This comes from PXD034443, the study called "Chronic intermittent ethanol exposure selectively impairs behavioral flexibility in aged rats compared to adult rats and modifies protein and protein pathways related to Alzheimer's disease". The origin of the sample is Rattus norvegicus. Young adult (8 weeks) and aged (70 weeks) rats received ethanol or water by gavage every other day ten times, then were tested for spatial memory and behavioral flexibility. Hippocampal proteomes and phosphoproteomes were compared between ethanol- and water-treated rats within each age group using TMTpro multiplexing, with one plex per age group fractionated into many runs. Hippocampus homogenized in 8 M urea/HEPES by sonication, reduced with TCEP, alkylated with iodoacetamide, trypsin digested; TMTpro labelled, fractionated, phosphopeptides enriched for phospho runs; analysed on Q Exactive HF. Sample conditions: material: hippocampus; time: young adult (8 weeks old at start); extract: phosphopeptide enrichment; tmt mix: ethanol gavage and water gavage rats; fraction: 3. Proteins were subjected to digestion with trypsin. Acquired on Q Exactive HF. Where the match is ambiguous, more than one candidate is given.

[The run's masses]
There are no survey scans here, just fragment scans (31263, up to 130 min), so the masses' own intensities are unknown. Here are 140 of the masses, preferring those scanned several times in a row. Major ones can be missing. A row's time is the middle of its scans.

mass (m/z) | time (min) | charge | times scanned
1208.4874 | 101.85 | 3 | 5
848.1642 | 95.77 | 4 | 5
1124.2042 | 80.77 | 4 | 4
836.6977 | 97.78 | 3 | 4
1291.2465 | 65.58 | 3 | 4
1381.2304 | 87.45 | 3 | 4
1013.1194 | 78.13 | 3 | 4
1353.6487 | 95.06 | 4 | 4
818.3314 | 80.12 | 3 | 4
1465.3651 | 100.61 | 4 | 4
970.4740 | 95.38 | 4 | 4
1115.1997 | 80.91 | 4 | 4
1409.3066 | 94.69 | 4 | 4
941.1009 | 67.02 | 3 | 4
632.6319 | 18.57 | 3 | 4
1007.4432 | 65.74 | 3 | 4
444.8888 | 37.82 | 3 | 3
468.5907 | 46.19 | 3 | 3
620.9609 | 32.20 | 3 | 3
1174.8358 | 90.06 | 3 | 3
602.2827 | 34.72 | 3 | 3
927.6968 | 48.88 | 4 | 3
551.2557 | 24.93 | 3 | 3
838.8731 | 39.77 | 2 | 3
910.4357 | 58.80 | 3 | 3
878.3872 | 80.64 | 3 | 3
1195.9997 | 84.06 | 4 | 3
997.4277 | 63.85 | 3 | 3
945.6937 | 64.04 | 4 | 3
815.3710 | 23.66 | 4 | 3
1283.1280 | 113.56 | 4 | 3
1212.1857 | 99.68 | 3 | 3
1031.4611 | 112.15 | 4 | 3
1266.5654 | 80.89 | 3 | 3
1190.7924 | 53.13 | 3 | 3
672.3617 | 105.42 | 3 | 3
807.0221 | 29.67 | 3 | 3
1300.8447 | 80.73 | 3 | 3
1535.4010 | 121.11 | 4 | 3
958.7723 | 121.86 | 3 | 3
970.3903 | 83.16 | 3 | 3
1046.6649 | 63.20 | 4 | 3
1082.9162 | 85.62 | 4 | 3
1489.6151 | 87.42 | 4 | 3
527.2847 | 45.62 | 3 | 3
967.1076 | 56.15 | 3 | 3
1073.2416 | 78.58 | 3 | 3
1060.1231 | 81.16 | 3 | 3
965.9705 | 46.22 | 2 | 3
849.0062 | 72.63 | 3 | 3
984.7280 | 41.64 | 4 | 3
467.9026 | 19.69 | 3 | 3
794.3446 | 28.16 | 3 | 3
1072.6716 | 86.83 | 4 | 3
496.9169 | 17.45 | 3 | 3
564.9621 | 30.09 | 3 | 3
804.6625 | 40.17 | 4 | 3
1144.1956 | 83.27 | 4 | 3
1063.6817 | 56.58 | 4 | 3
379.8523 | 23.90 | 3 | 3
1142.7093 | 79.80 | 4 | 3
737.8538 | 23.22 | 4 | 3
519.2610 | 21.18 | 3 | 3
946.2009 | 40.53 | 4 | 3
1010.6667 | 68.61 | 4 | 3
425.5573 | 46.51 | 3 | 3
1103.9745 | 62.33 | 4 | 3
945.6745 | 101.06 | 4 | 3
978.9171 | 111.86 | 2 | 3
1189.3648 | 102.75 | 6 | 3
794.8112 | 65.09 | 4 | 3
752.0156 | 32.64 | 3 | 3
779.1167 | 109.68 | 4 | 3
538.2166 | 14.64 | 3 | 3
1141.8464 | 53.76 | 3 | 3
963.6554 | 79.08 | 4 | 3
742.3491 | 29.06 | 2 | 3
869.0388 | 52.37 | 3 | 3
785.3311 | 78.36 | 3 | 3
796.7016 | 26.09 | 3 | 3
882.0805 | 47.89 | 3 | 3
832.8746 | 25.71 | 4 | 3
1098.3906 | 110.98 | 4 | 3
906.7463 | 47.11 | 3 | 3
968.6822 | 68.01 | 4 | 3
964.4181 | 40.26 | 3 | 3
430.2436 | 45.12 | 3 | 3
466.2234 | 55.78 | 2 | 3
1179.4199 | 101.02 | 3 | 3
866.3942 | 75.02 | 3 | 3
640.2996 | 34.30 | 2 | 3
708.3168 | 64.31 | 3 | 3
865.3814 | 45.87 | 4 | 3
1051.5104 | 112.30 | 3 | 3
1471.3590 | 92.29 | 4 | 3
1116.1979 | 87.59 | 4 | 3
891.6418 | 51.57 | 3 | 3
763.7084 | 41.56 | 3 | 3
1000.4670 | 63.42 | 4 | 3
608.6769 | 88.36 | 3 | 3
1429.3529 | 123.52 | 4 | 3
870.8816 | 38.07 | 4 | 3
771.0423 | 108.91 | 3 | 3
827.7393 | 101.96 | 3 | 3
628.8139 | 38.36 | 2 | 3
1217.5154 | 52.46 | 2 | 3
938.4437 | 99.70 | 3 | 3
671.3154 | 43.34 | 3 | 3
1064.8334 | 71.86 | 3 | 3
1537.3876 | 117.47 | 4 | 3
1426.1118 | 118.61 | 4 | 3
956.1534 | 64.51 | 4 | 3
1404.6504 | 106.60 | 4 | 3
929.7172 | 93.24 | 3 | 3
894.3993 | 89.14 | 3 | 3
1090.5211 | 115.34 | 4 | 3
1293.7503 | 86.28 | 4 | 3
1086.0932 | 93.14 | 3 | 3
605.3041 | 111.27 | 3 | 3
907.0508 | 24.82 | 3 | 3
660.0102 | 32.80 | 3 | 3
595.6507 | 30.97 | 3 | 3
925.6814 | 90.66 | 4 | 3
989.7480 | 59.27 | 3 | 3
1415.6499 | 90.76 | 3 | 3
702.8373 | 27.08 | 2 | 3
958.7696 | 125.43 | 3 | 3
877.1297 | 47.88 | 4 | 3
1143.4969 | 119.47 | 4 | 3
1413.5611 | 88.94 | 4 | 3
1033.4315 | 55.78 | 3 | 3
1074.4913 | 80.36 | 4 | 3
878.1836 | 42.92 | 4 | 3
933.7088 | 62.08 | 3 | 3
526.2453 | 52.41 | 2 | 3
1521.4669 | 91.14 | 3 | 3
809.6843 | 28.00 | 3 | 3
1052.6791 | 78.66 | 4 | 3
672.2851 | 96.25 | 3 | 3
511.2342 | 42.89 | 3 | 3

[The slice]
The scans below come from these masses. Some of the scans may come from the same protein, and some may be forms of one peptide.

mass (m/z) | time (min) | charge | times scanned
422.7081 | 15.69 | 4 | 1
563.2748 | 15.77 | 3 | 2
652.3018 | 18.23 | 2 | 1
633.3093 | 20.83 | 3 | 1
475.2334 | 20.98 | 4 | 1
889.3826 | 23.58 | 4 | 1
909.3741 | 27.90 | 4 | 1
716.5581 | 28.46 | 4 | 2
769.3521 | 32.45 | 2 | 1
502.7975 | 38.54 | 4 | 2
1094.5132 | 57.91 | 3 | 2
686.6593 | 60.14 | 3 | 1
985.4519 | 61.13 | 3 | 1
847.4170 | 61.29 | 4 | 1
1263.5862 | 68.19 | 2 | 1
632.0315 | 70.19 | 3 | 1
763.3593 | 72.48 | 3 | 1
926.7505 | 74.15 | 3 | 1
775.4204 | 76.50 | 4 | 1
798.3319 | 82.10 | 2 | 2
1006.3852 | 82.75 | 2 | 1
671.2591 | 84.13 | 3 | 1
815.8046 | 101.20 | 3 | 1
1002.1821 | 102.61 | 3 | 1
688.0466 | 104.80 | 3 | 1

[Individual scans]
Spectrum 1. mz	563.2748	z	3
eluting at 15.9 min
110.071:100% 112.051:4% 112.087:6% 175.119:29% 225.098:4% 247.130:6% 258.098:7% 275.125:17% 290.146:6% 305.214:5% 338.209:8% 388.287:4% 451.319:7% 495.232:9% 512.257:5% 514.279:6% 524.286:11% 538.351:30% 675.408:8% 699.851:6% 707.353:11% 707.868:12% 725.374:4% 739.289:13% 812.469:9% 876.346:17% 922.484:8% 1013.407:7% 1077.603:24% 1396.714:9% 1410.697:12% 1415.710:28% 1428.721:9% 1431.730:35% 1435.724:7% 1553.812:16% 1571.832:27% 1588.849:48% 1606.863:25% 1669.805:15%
Assignments: y1 at 451.319; y2 at 538.351; y3 at 675.408; y3(2+) at 338.209; y4 at 812.469; y9(2+) at 707.353; b2 at 275.125; b7 at 876.346; b8 at 1013.407; a2 at 247.130; imm(H) at 110.071; intact tag at 305.214
Rank 1: HHEDEIDHHSK[TMTpro] (prob. 99%)
Protein: ATPase inhibitor, mitochondrial (Atp5if1, Q03344)

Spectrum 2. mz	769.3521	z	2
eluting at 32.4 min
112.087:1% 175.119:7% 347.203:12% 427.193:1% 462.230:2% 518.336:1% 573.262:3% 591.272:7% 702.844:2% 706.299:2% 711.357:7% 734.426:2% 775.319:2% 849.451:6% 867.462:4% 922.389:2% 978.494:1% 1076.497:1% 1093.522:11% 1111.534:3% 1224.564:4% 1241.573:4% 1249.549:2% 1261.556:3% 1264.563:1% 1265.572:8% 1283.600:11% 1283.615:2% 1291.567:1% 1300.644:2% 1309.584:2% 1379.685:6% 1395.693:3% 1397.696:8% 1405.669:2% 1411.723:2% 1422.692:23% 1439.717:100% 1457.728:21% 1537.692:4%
Assignments: y1 at 175.119; y3 at 347.203; y4 at 462.230; y5 at 591.272; y6 at 706.299; b2 at 518.336; y5-H2O at 573.262; y7-H3PO4 at 775.319; y8-H3PO4 at 922.389; b4-H3PO4 at 734.426; b5-H3PO4 at 849.451; b6-H3PO4 at 978.494; b7-H3PO4 at 1093.522; p at 1537.692; imm(R-NH3) at 112.087
Rank 1: [TMTpro]-GRFS[Phospho]DEDATR (prob. 99%)
Protein: Double cortin and calcium/calmodulin-dependent protein kinase-like 1, isoform CRA_a (Dcamkl1, A6JVF5)

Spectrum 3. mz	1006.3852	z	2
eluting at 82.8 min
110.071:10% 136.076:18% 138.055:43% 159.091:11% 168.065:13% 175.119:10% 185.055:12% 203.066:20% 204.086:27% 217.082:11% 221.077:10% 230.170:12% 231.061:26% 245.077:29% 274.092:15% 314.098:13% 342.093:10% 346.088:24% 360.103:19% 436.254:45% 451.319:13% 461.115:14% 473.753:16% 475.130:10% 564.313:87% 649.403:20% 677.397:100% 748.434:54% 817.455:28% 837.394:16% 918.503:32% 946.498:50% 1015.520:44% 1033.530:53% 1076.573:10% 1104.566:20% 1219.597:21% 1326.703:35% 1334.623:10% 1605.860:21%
Assignments: y2 at 221.077; b1 at 436.254; b2 at 564.313; b3 at 677.397; b4 at 748.434; y2-H2O at 203.066; b5-H3PO4 at 817.455; b6-H3PO4 at 946.498; b7-H3PO4 at 1033.530; b8-H3PO4 at 1104.566; b9-H3PO4 at 1219.597; b10-H3PO4 at 1334.623; a3 at 649.403; int(ES) at 217.082; int(DD) at 231.061; int(DE) at 245.077; int(DDE-H2O) at 342.093; int(DDD) at 346.088; int(DDE) at 360.103; int(DDDD) at 461.115; int(DDDE) at 475.130
Rank 1: [TMTpro]-MQLAS[Phospho]ESADDDDEDS (prob. 95%)
Protein: Hepatoma-derived growth factor-related protein 2 (Hdgfl2, Q925G1)

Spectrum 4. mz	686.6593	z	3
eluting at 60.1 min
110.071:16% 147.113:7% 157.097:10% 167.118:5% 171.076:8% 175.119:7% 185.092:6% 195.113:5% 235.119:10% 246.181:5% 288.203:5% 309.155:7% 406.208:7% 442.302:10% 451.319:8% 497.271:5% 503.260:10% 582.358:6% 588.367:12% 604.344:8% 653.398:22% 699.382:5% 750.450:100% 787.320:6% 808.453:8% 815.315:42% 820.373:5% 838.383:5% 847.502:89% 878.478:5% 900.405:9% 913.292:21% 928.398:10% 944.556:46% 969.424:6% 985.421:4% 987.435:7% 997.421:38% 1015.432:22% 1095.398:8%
Assignments: y1 at 175.119; y7 at 900.405; y8 at 987.435; b12(2+) at 820.373; y8-H2O at 969.424
Rank 1: [TMTpro]-FSSSTEQSSAS[Phospho]RLMR (prob. 15%) / [TMTpro]-FS[Phospho]SSTEQSSASRLMR (prob. 10%) / [TMTpro]-FSSSTEQSS[Phospho]ASRLMR (prob. 5%) / [TMTpro]-FSS[Phospho]STEQSSASRLMR (prob. 5%)
Same sequence; the site is what is uncertain.
Protein: Dishevelled segment polarity protein 3 (Dvl3, A0A8I6GKX7), if the peptide is right

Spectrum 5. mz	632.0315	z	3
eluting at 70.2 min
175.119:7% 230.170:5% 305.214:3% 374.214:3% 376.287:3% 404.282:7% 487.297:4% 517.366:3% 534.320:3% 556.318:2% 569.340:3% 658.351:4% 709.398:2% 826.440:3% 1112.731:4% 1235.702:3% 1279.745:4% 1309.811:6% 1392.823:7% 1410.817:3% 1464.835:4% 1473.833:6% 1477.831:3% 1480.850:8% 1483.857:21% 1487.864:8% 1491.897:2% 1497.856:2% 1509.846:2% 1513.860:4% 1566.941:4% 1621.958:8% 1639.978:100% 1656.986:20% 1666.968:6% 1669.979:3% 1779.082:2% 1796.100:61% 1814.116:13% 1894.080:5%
Assignments: y1 at 175.119; y3 at 374.214; y4 at 487.297; b1 at 404.282; b2 at 517.366; b4 at 1112.731; y5-H3PO4 at 556.318; y8-H3PO4 at 1279.745; y9-H3PO4 at 1392.823; b6-H3PO4 at 1309.811; a1 at 376.287; p at 1894.080; intact tag at 305.214
Rank 1: [TMTpro]-VLYK[TMTpro]QS[Phospho]IAQR (prob. 90%)
Protein: Voltage-dependent N-type calcium channel subunit alpha-1B (Cacna1b, Q02294)

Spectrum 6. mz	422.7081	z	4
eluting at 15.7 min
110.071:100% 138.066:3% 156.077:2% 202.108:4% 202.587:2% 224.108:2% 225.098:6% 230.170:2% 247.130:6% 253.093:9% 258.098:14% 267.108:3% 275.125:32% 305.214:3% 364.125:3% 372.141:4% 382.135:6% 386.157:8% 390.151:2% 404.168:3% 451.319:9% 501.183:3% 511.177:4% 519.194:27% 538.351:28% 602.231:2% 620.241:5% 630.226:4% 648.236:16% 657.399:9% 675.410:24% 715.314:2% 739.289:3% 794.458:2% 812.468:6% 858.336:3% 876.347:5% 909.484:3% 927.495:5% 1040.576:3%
The same neutral mass as scan 1, at another charge and at about the same time. Shared peaks include that scan's b2, b7, y1, y2, y3 and y4.
Assignments: y1 at 451.319; y2 at 538.351; y3 at 675.410; y4 at 812.468; y5 at 927.495; y6 at 1040.576; b2 at 275.125; b2(2+) at 138.066; b3 at 404.168; b3(2+) at 202.587; b4 at 519.194; b5 at 648.236; b7 at 876.347; y3-H2O at 657.399; y4-H2O at 794.458; y5-H2O at 909.484; b3-H2O at 386.157; b4-H2O at 501.183; b5-H2O at 630.226; b7-H2O at 858.336; a2 at 247.130; a5 at 620.241; int(HS) at 225.098; int(DH) at 253.093; int(HE) at 267.108; int(HED-H2O) at 364.125; int(HED) at 382.135; int(DHH) at 390.151; int(HEDE) at 511.177; imm(H) at 110.071; intact tag at 305.214
Rank 1: HHEDEIDHHSK[TMTpro] (prob. 99%)
Protein: ATPase inhibitor, mitochondrial (Atp5if1, Q03344)

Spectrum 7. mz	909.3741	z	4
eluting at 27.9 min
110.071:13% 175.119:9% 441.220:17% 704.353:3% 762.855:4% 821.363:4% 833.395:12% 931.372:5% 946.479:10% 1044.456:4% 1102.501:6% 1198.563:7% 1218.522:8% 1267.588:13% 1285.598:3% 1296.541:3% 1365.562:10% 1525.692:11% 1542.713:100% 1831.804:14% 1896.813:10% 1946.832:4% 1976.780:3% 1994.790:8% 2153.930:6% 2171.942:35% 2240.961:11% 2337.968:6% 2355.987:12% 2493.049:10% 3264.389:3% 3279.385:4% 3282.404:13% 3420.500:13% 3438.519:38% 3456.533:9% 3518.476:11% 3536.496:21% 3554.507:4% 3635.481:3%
Assignments: y1 at 175.119; y3 at 441.220; y6 at 821.363; y10 at 1218.522; y13 at 1542.713; y16 at 1831.804; y17 at 1946.832; y19 at 2171.942; b6 at 931.372; b7 at 1044.456; b9 at 1296.541; y13-NH3 at 1525.692; y13-H2O(2+) at 762.855; y19-H2O at 2153.930; y20-H3PO4 at 2240.961; y21-H3PO4 at 2355.987; y22-H3PO4 at 2493.049; b5-H3PO4 at 704.353; b6-H3PO4 at 833.395; b7-H3PO4 at 946.479; b9-H3PO4 at 1198.563; b10-H3PO4 at 1365.562; b16-H3PO4 at 1994.790; imm(H) at 110.071
Rank 1: [TMTpro]-GGS[Phospho]SEELHDS[Phospho]PQDSSDPARPGNEHQDHER (prob. 45%) / [TMTpro]-GGSS[Phospho]EELHDS[Phospho]PQDSSDPARPGNEHQDHER (prob. 45%)
Same sequence; the site is what is uncertain.
Protein: Hepatoma-derived growth factor-related protein 2 (Hdgfl2, Q925G1)

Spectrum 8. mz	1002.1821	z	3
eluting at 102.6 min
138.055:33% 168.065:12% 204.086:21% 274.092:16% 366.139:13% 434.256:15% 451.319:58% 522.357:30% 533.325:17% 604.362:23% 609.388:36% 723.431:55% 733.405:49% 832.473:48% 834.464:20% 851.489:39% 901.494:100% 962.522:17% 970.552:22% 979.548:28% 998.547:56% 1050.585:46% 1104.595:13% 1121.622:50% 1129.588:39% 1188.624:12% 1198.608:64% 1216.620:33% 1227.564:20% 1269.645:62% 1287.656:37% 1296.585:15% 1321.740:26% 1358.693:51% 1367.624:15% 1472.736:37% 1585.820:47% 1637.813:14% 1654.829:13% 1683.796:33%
Assignments: y1 at 451.319; y2 at 522.357; y3 at 609.388; y4 at 723.431; y5 at 851.489; y6 at 979.548; y7 at 1050.585; y8 at 1121.622; y10 at 1321.740; b1 at 434.256; b2 at 533.325; b3 at 604.362; b4 at 733.405; b5 at 832.473; b8 at 1227.564; b13 at 1683.796; y5-NH3 at 834.464; y6-NH3 at 962.522; y8-NH3 at 1104.595; b6-H3PO4 at 901.494; b7-H3PO4 at 998.547; b8-H3PO4 at 1129.588; b9-H3PO4 at 1216.620; b9-H2O at 1296.585; b10-H3PO4 at 1287.656; b10-H2O at 1367.624; b11-H3PO4 at 1358.693; b12-H3PO4 at 1472.736; b13-H3PO4 at 1585.820
Rank 1: [TMTpro]-EVAEVS[Phospho]PMSAANISIAAQQNSAK[TMTpro] (prob. 99%)
Protein: a variant or close relative of Voltage-dependent N-type calcium channel subunit alpha-1B (Cacna1b, Q02294)

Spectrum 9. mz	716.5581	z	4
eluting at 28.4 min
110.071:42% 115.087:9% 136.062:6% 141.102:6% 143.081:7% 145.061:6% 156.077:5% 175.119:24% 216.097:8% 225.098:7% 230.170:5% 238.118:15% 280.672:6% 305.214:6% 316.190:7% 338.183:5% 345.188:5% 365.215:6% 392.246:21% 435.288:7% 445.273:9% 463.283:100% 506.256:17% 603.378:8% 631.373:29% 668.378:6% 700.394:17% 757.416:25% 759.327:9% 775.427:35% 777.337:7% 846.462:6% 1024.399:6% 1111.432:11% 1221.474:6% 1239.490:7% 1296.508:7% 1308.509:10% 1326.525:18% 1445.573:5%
Assignments: y1 at 175.119; y4 at 506.256; b1 at 392.246; b2 at 463.283; b4 at 631.373; b6 at 775.427; b7 at 846.462; y7-H3PO4 at 777.337; y9-H3PO4 at 1024.399; y10-H3PO4 at 1111.432; y11-H3PO4 at 1239.490; y12-H3PO4 at 1326.525; b2-H2O at 445.273; b5-H2O at 700.394; b6-H2O at 757.416; a2 at 435.288; a4 at 603.378; int(AA-CO) at 115.087; int(AA) at 143.081; int(SG) at 145.061; int(SQ) at 216.097; int(HS) at 225.098; imm(H) at 110.071; intact tag at 305.214
Rank 1: [TMTpro]-SAPASGAAAADQHSQSSC[Carbamidomethyl]S[Phospho]SDTTER (prob. 45%) / [TMTpro]-SAPASGAAAADQHSQSSC[Carbamidomethyl]SS[Phospho]DTTER (prob. 45%) / [TMTpro]-SAPASGAAAADQHSQSS[Phospho]C[Carbamidomethyl]SSDTTER (prob. 5%)
Same sequence; the site is what is uncertain.
Protein: YY1 associated factor 2 (Yaf2, D3ZII7)

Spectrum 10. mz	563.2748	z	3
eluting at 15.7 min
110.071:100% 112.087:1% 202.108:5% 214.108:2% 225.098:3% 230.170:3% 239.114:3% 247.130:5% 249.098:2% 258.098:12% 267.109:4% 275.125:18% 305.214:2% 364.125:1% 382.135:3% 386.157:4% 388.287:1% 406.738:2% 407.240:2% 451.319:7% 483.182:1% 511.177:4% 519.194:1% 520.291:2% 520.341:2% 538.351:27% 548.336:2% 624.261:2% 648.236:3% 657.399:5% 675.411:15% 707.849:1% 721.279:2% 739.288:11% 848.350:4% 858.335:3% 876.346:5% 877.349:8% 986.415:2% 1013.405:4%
Same precursor as scan 1 and at about the same time. The peaks in common include that scan's b2, b7, b8, y1, y2 and y3.
Assignments: y1 at 451.319; y2 at 538.351; y3 at 675.411; y4(2+) at 406.738; b2 at 275.125; b4 at 519.194; b5 at 648.236; b7 at 876.346; b8 at 1013.405; y2-H2O at 520.341; y3-H2O at 657.399; b3-H2O at 386.157; b7-H2O at 858.335; a2 at 247.130; a7 at 848.350; int(HS) at 225.098; int(HE-CO) at 239.114; int(HE-H2O) at 249.098; int(HE) at 267.109; int(HED-H2O) at 364.125; int(HED) at 382.135; int(HEDE) at 511.177; imm(H) at 110.071; intact tag at 305.214; y4(2+) iso1 at 407.240
Rank 1: HHEDEIDHHSK[TMTpro] (prob. 99%)
Protein: ATPase inhibitor, mitochondrial (Atp5if1, Q03344)

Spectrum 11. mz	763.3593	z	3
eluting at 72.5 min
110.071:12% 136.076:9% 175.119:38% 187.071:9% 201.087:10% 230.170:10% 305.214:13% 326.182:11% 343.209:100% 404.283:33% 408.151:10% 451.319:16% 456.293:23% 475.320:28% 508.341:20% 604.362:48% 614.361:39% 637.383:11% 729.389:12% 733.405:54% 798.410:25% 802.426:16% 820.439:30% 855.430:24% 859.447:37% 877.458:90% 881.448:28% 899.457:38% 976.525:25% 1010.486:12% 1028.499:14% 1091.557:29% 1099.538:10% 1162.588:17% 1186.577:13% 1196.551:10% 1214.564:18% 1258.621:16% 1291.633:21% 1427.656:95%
Assignments: y1 at 175.119; y3 at 343.209; y4 at 456.293; y6 at 614.361; y7 at 729.389; b1 at 404.283; b2 at 475.320; b3 at 604.362; b4 at 733.405; b5 at 820.439; b6 at 877.458; b7 at 976.525; b8 at 1091.557; b9 at 1162.588; b10 at 1291.633; y3-NH3 at 326.182; y8-H3PO4 at 798.410; y9-H3PO4 at 899.457; y10-H3PO4 at 1028.499; y11-H3PO4 at 1099.538; y12-H3PO4 at 1214.564; b5-H2O at 802.426; b6-H2O at 859.447; int(DA) at 187.071; int(AE) at 201.087; intact tag at 305.214
Rank 1: [TMTpro]-VAEESGVDAETS[Phospho]DGTLPAR (prob. 98%)
Protein: P-type phospholipid transporter (Abca1, A0A8I5ZLK5)

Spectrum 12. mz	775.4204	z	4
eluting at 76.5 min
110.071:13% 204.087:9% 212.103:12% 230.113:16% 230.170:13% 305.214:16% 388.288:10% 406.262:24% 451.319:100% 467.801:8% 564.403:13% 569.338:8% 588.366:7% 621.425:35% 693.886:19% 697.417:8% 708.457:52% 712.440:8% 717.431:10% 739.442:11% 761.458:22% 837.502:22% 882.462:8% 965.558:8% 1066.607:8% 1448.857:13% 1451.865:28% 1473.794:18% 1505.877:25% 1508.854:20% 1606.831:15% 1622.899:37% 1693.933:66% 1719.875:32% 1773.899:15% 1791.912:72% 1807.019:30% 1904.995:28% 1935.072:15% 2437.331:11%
Assignments: y1 at 451.319; y2 at 564.403; y3 at 621.425; y4 at 708.457; y5 at 837.502; y6 at 965.558; y7 at 1066.607; b9 at 1606.831; b12 at 1791.912; b13 at 1904.995; b3-H3PO4(2+) at 467.801; b7-H2O(2+) at 693.886; b8-H2O at 1473.794; b8-H3PO4(2+) at 697.417; b9-H3PO4 at 1508.854; b11-H3PO4 at 1622.899; b12-H3PO4 at 1693.933; b12-H2O at 1773.899; b13-H3PO4 at 1807.019; b14-H3PO4 at 1935.072; int(QT-H2O) at 212.103; int(QT) at 230.113; intact tag at 305.214
Rank 1: [TMTpro]-QK[TMTpro]S[Phospho]ATSLSN[Deamidated]GGAIQTQESGIK[TMTpro] (prob. 90%)
Protein: Voltage-dependent N-type calcium channel subunit alpha-1B (Cacna1b, Q02294)

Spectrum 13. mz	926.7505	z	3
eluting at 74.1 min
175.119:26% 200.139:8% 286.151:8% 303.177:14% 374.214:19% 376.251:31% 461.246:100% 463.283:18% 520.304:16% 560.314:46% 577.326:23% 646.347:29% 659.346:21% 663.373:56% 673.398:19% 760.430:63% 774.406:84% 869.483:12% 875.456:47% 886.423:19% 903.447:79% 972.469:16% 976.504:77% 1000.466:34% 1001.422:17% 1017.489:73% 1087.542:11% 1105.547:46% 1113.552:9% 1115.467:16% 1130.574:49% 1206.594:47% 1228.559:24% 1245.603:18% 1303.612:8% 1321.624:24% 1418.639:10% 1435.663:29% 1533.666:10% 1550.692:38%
Assignments: y1 at 175.119; y2 at 303.177; y3 at 374.214; y4 at 461.246; y5 at 560.314; y6 at 673.398; y7 at 760.430; y8 at 875.456; y9 at 976.504; y10 at 1105.547; y11 at 1206.594; y12 at 1321.624; y13 at 1435.663; y14 at 1550.692; b1 at 376.251; b2 at 463.283; b3 at 520.304; b4 at 577.326; b7 at 1001.422; b8 at 1115.467; b9 at 1228.559; y2-NH3 at 286.151; y10-H2O at 1087.542; y12-H2O at 1303.612; y13-NH3 at 1418.639; y14-NH3 at 1533.666; b5-H3PO4 at 646.347; b6-H3PO4 at 774.406; b7-H3PO4 at 903.447; b8-H3PO4 at 1017.489; b9-H3PO4 at 1130.574; b10-H3PO4 at 1245.603
Rank 1: [TMTpro]-ASGGS[Phospho]QENLDNDTETDSLVSAQR (prob. 99%)
Protein: Dishevelled segment polarity protein 3 (Dvl3, A0A8I6GKX7)

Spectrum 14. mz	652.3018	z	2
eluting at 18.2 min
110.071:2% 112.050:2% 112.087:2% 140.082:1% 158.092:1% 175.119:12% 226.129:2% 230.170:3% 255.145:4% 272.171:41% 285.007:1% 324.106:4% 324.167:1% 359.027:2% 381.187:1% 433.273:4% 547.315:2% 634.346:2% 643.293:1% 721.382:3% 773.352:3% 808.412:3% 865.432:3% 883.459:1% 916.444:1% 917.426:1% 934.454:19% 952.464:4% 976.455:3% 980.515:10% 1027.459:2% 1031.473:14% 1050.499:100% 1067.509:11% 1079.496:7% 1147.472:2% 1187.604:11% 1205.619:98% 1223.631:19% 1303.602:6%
Assignments: y1 at 175.119; y2 at 272.171; b1 at 433.273; b2 at 547.315; b3 at 634.346; b4 at 721.382; b5 at 808.412; b6 at 865.432; y1-NH3 at 158.092; y2-NH3 at 255.145; y8-H3PO4 at 773.352; b7-H3PO4 at 934.454; p-H2O(2+) at 643.293; p at 1303.602; imm(R-NH3) at 112.087
Rank 1: [TMTpro]-QNSSSGS[Phospho]PR (prob. 99%)
Protein: Mediator of RNA polymerase II transcription subunit 1 (Med1, D3ZRN2)

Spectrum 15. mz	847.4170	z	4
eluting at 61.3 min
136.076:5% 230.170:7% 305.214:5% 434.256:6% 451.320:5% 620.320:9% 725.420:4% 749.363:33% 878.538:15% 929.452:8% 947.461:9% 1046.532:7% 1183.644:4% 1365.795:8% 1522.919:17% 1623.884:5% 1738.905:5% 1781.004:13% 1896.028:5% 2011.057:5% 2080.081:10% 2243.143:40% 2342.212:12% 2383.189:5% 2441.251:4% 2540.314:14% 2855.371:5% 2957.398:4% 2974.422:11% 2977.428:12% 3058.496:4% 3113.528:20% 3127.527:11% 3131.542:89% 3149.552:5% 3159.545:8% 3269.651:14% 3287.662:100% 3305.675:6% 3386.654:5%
Assignments: y1 at 451.320; y5 at 878.538; y8 at 1522.919; y10 at 1781.004; y11 at 1896.028; y12 at 2011.057; b1 at 434.256; b3 at 620.320; b4 at 749.363; b6 at 947.461; b7 at 1046.532; y13-H3PO4 at 2080.081; y14-H3PO4 at 2243.143; y15-H3PO4 at 2342.212; y17-H3PO4 at 2540.314; b6-H2O at 929.452; p at 3386.654; imm(Y) at 136.076; intact tag at 305.214
Rank 1: [TMTpro]-EGEEPTVYS[Phospho]DDEEPK[TMTpro]DEAARK[TMTpro] (prob. 98%)
Protein: Membrane-associated progesterone receptor component 1 (Pgrmc1, P70580)

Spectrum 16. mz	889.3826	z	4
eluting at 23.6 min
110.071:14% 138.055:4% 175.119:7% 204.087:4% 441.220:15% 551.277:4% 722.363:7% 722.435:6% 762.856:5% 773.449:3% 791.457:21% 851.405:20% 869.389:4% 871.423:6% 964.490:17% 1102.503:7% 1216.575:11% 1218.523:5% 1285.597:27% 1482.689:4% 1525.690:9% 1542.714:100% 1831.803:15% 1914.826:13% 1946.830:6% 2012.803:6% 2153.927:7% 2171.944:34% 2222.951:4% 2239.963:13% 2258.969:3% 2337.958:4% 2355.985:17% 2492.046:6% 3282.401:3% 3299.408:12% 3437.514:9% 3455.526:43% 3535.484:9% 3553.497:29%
Assignments: y1 at 175.119; y3 at 441.220; y10 at 1218.523; y13 at 1542.714; y16 at 1831.803; y17 at 1946.830; y19 at 2171.944; b5 at 722.363; b6 at 851.405; b7 at 964.490; b8(2+) at 551.277; b9 at 1216.575; b16 at 2012.803; y13-NH3 at 1525.690; y13-H2O(2+) at 762.856; y19-H2O at 2153.927; y21-H3PO4 at 2355.985; b10-H3PO4 at 1285.597; b16-H3PO4 at 1914.826; b28-H3PO4 at 3282.401; imm(H) at 110.071
Rank 1: [TMTpro]-GGSSEELHDS[Phospho]PQDSSDPARPGNEHQDHER (prob. 90%)
Protein: Hepatoma-derived growth factor-related protein 2 (Hdgfl2, Q925G1)

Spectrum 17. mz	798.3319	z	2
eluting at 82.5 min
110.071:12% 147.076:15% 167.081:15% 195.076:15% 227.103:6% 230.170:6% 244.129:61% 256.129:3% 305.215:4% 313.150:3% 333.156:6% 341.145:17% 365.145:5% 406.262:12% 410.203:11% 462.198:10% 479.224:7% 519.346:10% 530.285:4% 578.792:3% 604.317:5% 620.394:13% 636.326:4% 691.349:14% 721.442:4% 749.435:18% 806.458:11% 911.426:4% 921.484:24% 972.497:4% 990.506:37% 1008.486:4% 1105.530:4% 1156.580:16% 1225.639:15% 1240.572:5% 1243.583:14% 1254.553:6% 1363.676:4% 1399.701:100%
Assignments: y1 at 147.076; y2 at 244.129; b1 at 406.262; b2 at 519.346; b3 at 620.394; b4 at 749.435; b5 at 806.458; b6 at 921.484; y2-NH3 at 227.103; y3-H3PO4 at 313.150; y4-H3PO4 at 410.203; b7-H3PO4 at 990.506; b9-H3PO4 at 1254.553; a4 at 721.442; intact tag at 305.215
Rank 1: [TMTpro]-TLTEGDS[Phospho]PS[Phospho]PQ (prob. 99%)
Protein: Transmembrane ascorbate-dependent reductase CYB561 (Cyb561, A0ABK0LW04)

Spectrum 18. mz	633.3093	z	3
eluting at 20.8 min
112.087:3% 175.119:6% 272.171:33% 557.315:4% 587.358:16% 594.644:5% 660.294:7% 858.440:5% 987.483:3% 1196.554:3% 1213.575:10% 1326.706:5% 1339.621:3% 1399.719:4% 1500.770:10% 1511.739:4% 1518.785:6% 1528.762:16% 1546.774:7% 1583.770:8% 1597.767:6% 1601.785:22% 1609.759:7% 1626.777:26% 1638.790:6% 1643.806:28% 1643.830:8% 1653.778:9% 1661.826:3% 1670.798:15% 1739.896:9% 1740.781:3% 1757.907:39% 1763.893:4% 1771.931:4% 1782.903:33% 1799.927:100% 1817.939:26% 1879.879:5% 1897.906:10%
Assignments: y1 at 175.119; y2 at 272.171; y4 at 557.315; y7 at 858.440; y8 at 987.483; y10 at 1213.575; y10-NH3 at 1196.554; y12-H3PO4 at 1339.621; b3-H3PO4 at 587.358; b10-H3PO4 at 1399.719; b11-H3PO4 at 1528.762; p at 1897.906; imm(R-NH3) at 112.087
Rank 1: [TMTpro]-RGS[Phospho]PEEATEREPR (prob. 99%)
Protein: Voltage-dependent N-type calcium channel subunit alpha-1B (Cacna1b, Q02294)

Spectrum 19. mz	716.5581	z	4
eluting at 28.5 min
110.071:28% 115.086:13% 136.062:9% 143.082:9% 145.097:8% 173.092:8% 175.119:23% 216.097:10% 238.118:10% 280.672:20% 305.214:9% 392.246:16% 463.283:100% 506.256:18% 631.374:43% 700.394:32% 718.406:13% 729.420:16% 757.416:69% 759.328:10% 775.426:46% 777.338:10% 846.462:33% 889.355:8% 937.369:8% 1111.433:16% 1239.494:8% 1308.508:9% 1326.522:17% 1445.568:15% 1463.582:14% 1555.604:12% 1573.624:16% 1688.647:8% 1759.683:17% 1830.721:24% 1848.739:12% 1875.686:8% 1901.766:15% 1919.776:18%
Assignments: y1 at 175.119; y4 at 506.256; y16 at 1875.686; b1 at 392.246; b2 at 463.283; b4 at 631.374; b5 at 718.406; b6 at 775.426; b7 at 846.462; y7-H3PO4 at 777.338; y8-H3PO4 at 937.369; y10-H3PO4 at 1111.433; y11-H3PO4 at 1239.494; y12-H3PO4 at 1326.522; y13-H3PO4 at 1463.582; y16-H3PO4(2+) at 889.355; y17-H3PO4 at 1848.739; y18-H3PO4 at 1919.776; b5-H2O at 700.394; b6-H2O at 757.416; int(AA-CO) at 115.086; int(AA) at 143.082; int(SQ) at 216.097; imm(H) at 110.071; intact tag at 305.214
Rank 1: [TMTpro]-SAPASGAAAADQHSQSSC[Carbamidomethyl]SS[Phospho]DTTER (prob. 50%) / [TMTpro]-SAPASGAAAADQHSQSSC[Carbamidomethyl]S[Phospho]SDTTER (prob. 45%)
Same sequence; the site is what is uncertain.
Protein: YY1 associated factor 2 (Yaf2, D3ZII7)

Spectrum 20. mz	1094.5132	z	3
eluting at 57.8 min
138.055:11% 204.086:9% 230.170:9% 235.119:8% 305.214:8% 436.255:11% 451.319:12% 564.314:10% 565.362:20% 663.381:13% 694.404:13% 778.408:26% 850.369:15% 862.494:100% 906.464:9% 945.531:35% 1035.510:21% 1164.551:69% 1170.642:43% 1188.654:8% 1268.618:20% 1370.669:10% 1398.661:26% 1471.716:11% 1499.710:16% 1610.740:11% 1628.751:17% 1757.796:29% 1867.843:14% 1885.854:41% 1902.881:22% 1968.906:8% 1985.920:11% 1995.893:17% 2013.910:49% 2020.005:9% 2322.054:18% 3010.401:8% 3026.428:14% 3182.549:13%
Assignments: y1 at 451.319; y2 at 565.362; y3 at 694.404; y5 at 862.494; y8 at 1268.618; b1 at 436.255; b2 at 564.314; b3 at 663.381; b4 at 778.408; b5 at 906.464; b6 at 1035.510; b7 at 1164.551; b9 at 1398.661; b10 at 1499.710; b11 at 1628.751; b12 at 1757.796; b13 at 1885.854; b14 at 2013.910; y6-H3PO4 at 945.531; y8-H3PO4 at 1170.642; y15-H3PO4 at 2020.005; b11-H2O at 1610.740; b13-H2O at 1867.843; b14-H2O at 1995.893; b17-H3PO4 at 2322.054; a9 at 1370.669; a10 at 1471.716; a14 at 1985.920; int(PH) at 235.119; intact tag at 305.214
Rank 1: [TMTpro]-MQVDQEEPHTEEQQPQT[Phospho]PAENK[TMTpro] (prob. 99%)
Protein: Heat shock 70 kDa protein 4 (Hspa4, O88600)

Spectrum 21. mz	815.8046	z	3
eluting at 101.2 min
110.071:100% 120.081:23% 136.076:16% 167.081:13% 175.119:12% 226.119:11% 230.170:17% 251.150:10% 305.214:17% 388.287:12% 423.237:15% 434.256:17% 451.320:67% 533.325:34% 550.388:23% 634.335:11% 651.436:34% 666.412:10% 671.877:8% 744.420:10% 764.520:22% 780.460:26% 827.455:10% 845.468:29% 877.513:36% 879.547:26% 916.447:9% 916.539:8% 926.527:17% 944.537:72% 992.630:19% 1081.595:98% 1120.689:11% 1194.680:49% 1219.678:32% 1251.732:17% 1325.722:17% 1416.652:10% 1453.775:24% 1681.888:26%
Assignments: y1 at 451.320; y2 at 550.388; y3 at 651.436; y4 at 764.520; y5 at 879.547; y6 at 992.630; y7 at 1120.689; y8 at 1251.732; b1 at 434.256; b2 at 533.325; b4 at 744.420; b5 at 845.468; b6 at 944.537; b7 at 1081.595; b8 at 1194.680; b9 at 1325.722; b10 at 1453.775; b12 at 1681.888; b5-H2O at 827.455; b6-H2O at 926.527; a6 at 916.539; int(HL) at 251.150; imm(H) at 110.071; intact tag at 305.214
Rank 1: [TMTpro]-EVPNTVHLMQLDITVK[TMTpro] (prob. 99%)
Protein: NADH dehydrogenase [ubiquinone] 1 alpha subcomplex subunit 6 (Ndufa6, D4A3V2)

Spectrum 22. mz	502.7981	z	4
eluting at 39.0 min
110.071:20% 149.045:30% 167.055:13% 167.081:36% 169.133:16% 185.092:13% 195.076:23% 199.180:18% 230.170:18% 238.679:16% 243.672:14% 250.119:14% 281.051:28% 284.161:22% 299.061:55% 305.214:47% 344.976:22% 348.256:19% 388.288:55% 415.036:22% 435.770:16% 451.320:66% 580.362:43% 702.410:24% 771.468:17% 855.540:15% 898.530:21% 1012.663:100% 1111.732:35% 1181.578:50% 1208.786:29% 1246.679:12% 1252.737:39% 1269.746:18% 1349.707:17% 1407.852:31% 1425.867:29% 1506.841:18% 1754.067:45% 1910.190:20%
Assignments: no ion series assigned
Rank 1: unidentified

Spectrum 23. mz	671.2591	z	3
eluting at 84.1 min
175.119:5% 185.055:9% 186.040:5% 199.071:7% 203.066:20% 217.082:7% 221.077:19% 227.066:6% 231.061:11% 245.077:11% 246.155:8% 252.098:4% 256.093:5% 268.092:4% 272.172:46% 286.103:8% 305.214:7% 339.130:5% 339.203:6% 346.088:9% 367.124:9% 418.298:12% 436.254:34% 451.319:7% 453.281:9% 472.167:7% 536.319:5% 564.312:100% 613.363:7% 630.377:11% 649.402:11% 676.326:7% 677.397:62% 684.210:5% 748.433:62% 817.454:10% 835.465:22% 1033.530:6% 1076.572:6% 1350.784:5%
The same neutral mass as scan 3, at another charge. A modification may sit on another residue here, which would move the fragments between the two sites. The peaks in common include that scan's b1, b2, b3, b4 and y2.
Assignments: y2 at 221.077; b1 at 436.254; b2 at 564.312; b3 at 677.397; b4 at 748.433; b5 at 835.465; y2-H2O at 203.066; b5-H2O at 817.454; b7-H3PO4 at 1033.530; a2 at 536.319; a3 at 649.402; int(SE-H2O) at 199.071; int(SE) at 217.082; int(DE-H2O) at 227.066; int(DD) at 231.061; int(DE) at 245.077; int(DDD) at 346.088; intact tag at 305.214
Rank 1: [TMTpro]-MQLASES[Phospho]ADDDDEDS (prob. 95%)
Protein: Hepatoma-derived growth factor-related protein 2 (Hdgfl2, Q925G1)

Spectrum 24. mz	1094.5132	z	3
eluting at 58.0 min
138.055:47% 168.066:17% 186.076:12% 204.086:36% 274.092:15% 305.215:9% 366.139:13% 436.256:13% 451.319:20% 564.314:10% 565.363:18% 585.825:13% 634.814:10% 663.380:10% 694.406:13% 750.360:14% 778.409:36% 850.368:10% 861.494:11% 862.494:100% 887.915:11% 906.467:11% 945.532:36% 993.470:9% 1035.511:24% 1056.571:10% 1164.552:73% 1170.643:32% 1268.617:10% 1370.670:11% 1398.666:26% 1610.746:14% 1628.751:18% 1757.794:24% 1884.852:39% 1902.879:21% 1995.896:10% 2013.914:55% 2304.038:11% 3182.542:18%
Same precursor as scan 20 and at about the same time. The peaks in common include that scan's b11, b12, b14, y1, y2, y3, y5 and y8.
Assignments: y1 at 451.319; y2 at 565.363; y3 at 694.406; y5 at 862.494; y8 at 1268.617; y8(2+) at 634.814; b1 at 436.256; b2 at 564.314; b3 at 663.380; b4 at 778.409; b5 at 906.467; b6 at 1035.511; b7 at 1164.552; b9 at 1398.666; b10(2+) at 750.360; b11 at 1628.751; b12 at 1757.794; b14 at 2013.914; y6-H3PO4 at 945.532; y8-H3PO4 at 1170.643; y8-H3PO4(2+) at 585.825; b11-H2O at 1610.746; b14-H2O at 1995.896; a9 at 1370.670; intact tag at 305.215
Rank 1: [TMTpro]-MQVDQEEPHTEEQQPQT[Phospho]PAENK[TMTpro] (prob. 99%)
Protein: Heat shock 70 kDa protein 4 (Hspa4, O88600)

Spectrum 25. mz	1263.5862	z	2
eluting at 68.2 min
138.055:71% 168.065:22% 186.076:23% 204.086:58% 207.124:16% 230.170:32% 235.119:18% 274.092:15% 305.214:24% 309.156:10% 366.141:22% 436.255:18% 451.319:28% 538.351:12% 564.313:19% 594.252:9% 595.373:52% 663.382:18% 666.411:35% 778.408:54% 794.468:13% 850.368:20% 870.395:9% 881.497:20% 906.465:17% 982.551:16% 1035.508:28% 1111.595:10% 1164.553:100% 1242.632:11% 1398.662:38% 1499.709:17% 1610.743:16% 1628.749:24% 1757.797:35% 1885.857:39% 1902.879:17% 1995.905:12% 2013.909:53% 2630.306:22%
Relative to scan 20, the neutral mass is about 755.36 Da lighter. The peaks in common include scan 20's b6, b7, b9, b10, b11, b12, b13 and b14.
Assignments: b1 at 436.255; b2 at 564.313; b3 at 663.382; b4 at 778.408; b5 at 906.465; b6 at 1035.508; b7 at 1164.553; b9 at 1398.662; b10 at 1499.709; b11 at 1628.749; b12 at 1757.797; b13 at 1885.857; b14 at 2013.909; b11-H2O at 1610.743; b12-H2O(2+) at 870.395; b14-H2O at 1995.905; int(PH-CO) at 207.124; int(PH) at 235.119; int(PHTEE) at 594.252; intact tag at 305.214
Rank 1: [TMTpro]-MQVDQEEPHTEEQQPQTPA (prob. 99%)
Protein: Heat shock 70 kDa protein 4 (Hspa4, O88600)

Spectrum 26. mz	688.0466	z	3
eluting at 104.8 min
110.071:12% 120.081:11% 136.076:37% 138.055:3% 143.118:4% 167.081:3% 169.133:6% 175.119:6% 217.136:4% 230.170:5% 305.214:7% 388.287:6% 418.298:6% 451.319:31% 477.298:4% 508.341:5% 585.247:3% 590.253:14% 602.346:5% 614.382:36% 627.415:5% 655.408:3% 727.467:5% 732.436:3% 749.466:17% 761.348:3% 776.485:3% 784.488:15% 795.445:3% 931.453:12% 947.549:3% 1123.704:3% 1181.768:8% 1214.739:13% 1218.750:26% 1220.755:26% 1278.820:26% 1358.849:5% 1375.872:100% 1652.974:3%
Assignments: y1 at 451.319; y2 at 614.382; y3 at 727.467; y4 at 784.488; y5 at 947.549; b7 at 761.348; b9 at 931.453; a2 at 217.136; imm(Y) at 136.076; intact tag at 305.214
Rank 1: LMNETTAVALAYGIYK[TMTpro] (prob. 90%)
Protein: Heat shock 70 kDa protein 4 (Hspa4, O88600)

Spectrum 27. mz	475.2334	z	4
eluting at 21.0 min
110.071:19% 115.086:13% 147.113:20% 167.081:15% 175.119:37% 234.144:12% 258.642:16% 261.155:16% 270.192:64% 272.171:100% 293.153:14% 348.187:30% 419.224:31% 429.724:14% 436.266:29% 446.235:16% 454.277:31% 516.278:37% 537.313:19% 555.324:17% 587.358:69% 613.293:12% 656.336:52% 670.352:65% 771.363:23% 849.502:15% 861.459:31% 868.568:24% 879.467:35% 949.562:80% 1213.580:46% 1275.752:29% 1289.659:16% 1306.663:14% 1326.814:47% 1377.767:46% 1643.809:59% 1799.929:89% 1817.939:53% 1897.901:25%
The same neutral mass as scan 18, in a different charge state and at about the same time. The peaks in common include scan 18's y1, y2 and y10.
Assignments: y1 at 175.119; y2 at 272.171; y7(2+) at 429.724; y10 at 1213.580; b3-H3PO4 at 587.358; p at 1897.901
Rank 1: [TMTpro]-RGS[Phospho]PEEATEREPR (prob. 90%)
Protein: Voltage-dependent N-type calcium channel subunit alpha-1B (Cacna1b, Q02294)

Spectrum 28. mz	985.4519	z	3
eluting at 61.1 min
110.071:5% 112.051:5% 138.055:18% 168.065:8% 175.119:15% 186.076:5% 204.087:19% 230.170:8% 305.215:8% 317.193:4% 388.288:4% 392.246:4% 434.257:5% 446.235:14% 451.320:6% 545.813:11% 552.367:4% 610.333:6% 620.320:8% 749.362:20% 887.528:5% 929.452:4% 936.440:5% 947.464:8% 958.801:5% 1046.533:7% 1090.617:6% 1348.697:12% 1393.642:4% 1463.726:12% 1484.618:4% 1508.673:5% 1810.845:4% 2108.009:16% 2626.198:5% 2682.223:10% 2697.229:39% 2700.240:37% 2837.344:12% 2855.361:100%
Against scan 15, this peptide measures about 432.31 Da lighter. Shared peaks include scan 15's b1, b3, b4, b6 and b7. Moved by the same mass: that scan's y5 to 446.235 (y4 here), y8 to 1090.617 (y7 here), y10 to 1348.697 (y9 here), y11 to 1463.726 (y10 here).
Assignments: y1 at 175.119; y3 at 317.193; y4 at 446.235; y7 at 1090.617; y7(2+) at 545.813; y8(2+) at 610.333; y9 at 1348.697; y10 at 1463.726; b1 at 434.257; b3 at 620.320; b4 at 749.362; b6 at 947.464; b7 at 1046.533; y13-H3PO4 at 1810.845; y16-H3PO4 at 2108.009; b6-H2O at 929.452; b10-H3PO4 at 1393.642; b11-H3PO4 at 1508.673; intact tag at 305.215
Rank 1: [TMTpro]-EGEEPTVYS[Phospho]DDEEPK[TMTpro]DEAAR (prob. 99%)
Protein: Membrane-associated progesterone receptor component 1 (Pgrmc1, P70580)

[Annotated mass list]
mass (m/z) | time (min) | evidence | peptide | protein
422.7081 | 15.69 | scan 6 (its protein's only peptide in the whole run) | HHEDEIDHHSK[TMTpro] | Atp5if1 (rests on one peptide)
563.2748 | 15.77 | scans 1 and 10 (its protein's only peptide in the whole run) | HHEDEIDHHSK[TMTpro] | Atp5if1 (rests on one peptide)
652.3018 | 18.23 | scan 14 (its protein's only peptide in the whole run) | [TMTpro]-QNSSSGS[Phospho]PR | Med1 (rests on one peptide)
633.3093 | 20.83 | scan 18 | [TMTpro]-RGS[Phospho]PEEATEREPR | Cacna1b
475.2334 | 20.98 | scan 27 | [TMTpro]-RGS[Phospho]PEEATEREPR | Cacna1b
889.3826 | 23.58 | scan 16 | [TMTpro]-GGSSEELHDS[Phospho]PQDSSDPARPGNEHQDHER | Hdgfl2
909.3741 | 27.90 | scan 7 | [TMTpro]-GGS[Phospho]SEELHDS[Phospho]PQDSSDPARPGNEHQDHER (site uncertain) | Hdgfl2
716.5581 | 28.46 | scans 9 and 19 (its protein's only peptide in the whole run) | [TMTpro]-SAPASGAAAADQHSQSSC[Carbamidomethyl]SS[Phospho]DTTER (site uncertain) | Yaf2 (rests on one peptide)
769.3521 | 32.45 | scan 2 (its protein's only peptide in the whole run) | [TMTpro]-GRFS[Phospho]DEDATR | Dcamkl1 (rests on one peptide)
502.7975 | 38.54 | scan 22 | unlabelled | -
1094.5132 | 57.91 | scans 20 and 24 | [TMTpro]-MQVDQEEPHTEEQQPQT[Phospho]PAENK[TMTpro] | Hspa4
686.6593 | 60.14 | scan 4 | [TMTpro]-FSSSTEQSSAS[Phospho]RLMR (only a guess) | Dvl3, if the peptide is right
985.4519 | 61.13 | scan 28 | [TMTpro]-EGEEPTVYS[Phospho]DDEEPK[TMTpro]DEAAR | Pgrmc1
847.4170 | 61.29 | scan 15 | [TMTpro]-EGEEPTVYS[Phospho]DDEEPK[TMTpro]DEAARK[TMTpro] | Pgrmc1
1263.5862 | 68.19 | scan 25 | [TMTpro]-MQVDQEEPHTEEQQPQTPA | Hspa4
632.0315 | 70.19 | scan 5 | [TMTpro]-VLYK[TMTpro]QS[Phospho]IAQR | Cacna1b
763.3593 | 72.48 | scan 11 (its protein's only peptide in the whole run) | [TMTpro]-VAEESGVDAETS[Phospho]DGTLPAR | Abca1 (rests on one peptide)
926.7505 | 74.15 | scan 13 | [TMTpro]-ASGGS[Phospho]QENLDNDTETDSLVSAQR | Dvl3
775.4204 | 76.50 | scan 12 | [TMTpro]-QK[TMTpro]S[Phospho]ATSLSN[Deamidated]GGAIQTQESGIK[TMTpro] | Cacna1b
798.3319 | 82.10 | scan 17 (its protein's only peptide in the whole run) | [TMTpro]-TLTEGDS[Phospho]PS[Phospho]PQ | Cyb561 (rests on one peptide)
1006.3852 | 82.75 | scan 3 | [TMTpro]-MQLAS[Phospho]ESADDDDEDS | Hdgfl2
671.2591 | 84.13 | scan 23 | [TMTpro]-MQLASES[Phospho]ADDDDEDS | Hdgfl2
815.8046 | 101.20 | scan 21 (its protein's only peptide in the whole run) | [TMTpro]-EVPNTVHLMQLDITVK[TMTpro] | Ndufa6 (rests on one peptide)
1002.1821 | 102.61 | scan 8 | [TMTpro]-EVAEVS[Phospho]PMSAANISIAAQQNSAK[TMTpro] | a variant or close relative of Cacna1b
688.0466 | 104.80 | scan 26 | LMNETTAVALAYGIYK[TMTpro] | Hspa4

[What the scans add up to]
- Scans 3, 7, 16 and 23: 2 peptides of Hepatoma-derived growth factor-related protein 2 (Hdgfl2, Q925G1). These scans cover residues 626-669 of its 669 residues.
- Scans 5, 8, 12, 18 and 27: 4 peptides of Voltage-dependent N-type calcium channel subunit alpha-1B (Cacna1b, Q02294) or of its close relatives.
- Scans 15 and 28: 2 peptides of Membrane-associated progesterone receptor component 1 (Pgrmc1, P70580). These scans cover residues 173-193 of its 195 residues.
- Scans 20, 24, 25 and 26: 3 peptides of Heat shock 70 kDa protein 4 (Hspa4, O88600). These scans cover residues 170-185 and 522-543 of its 840 residues.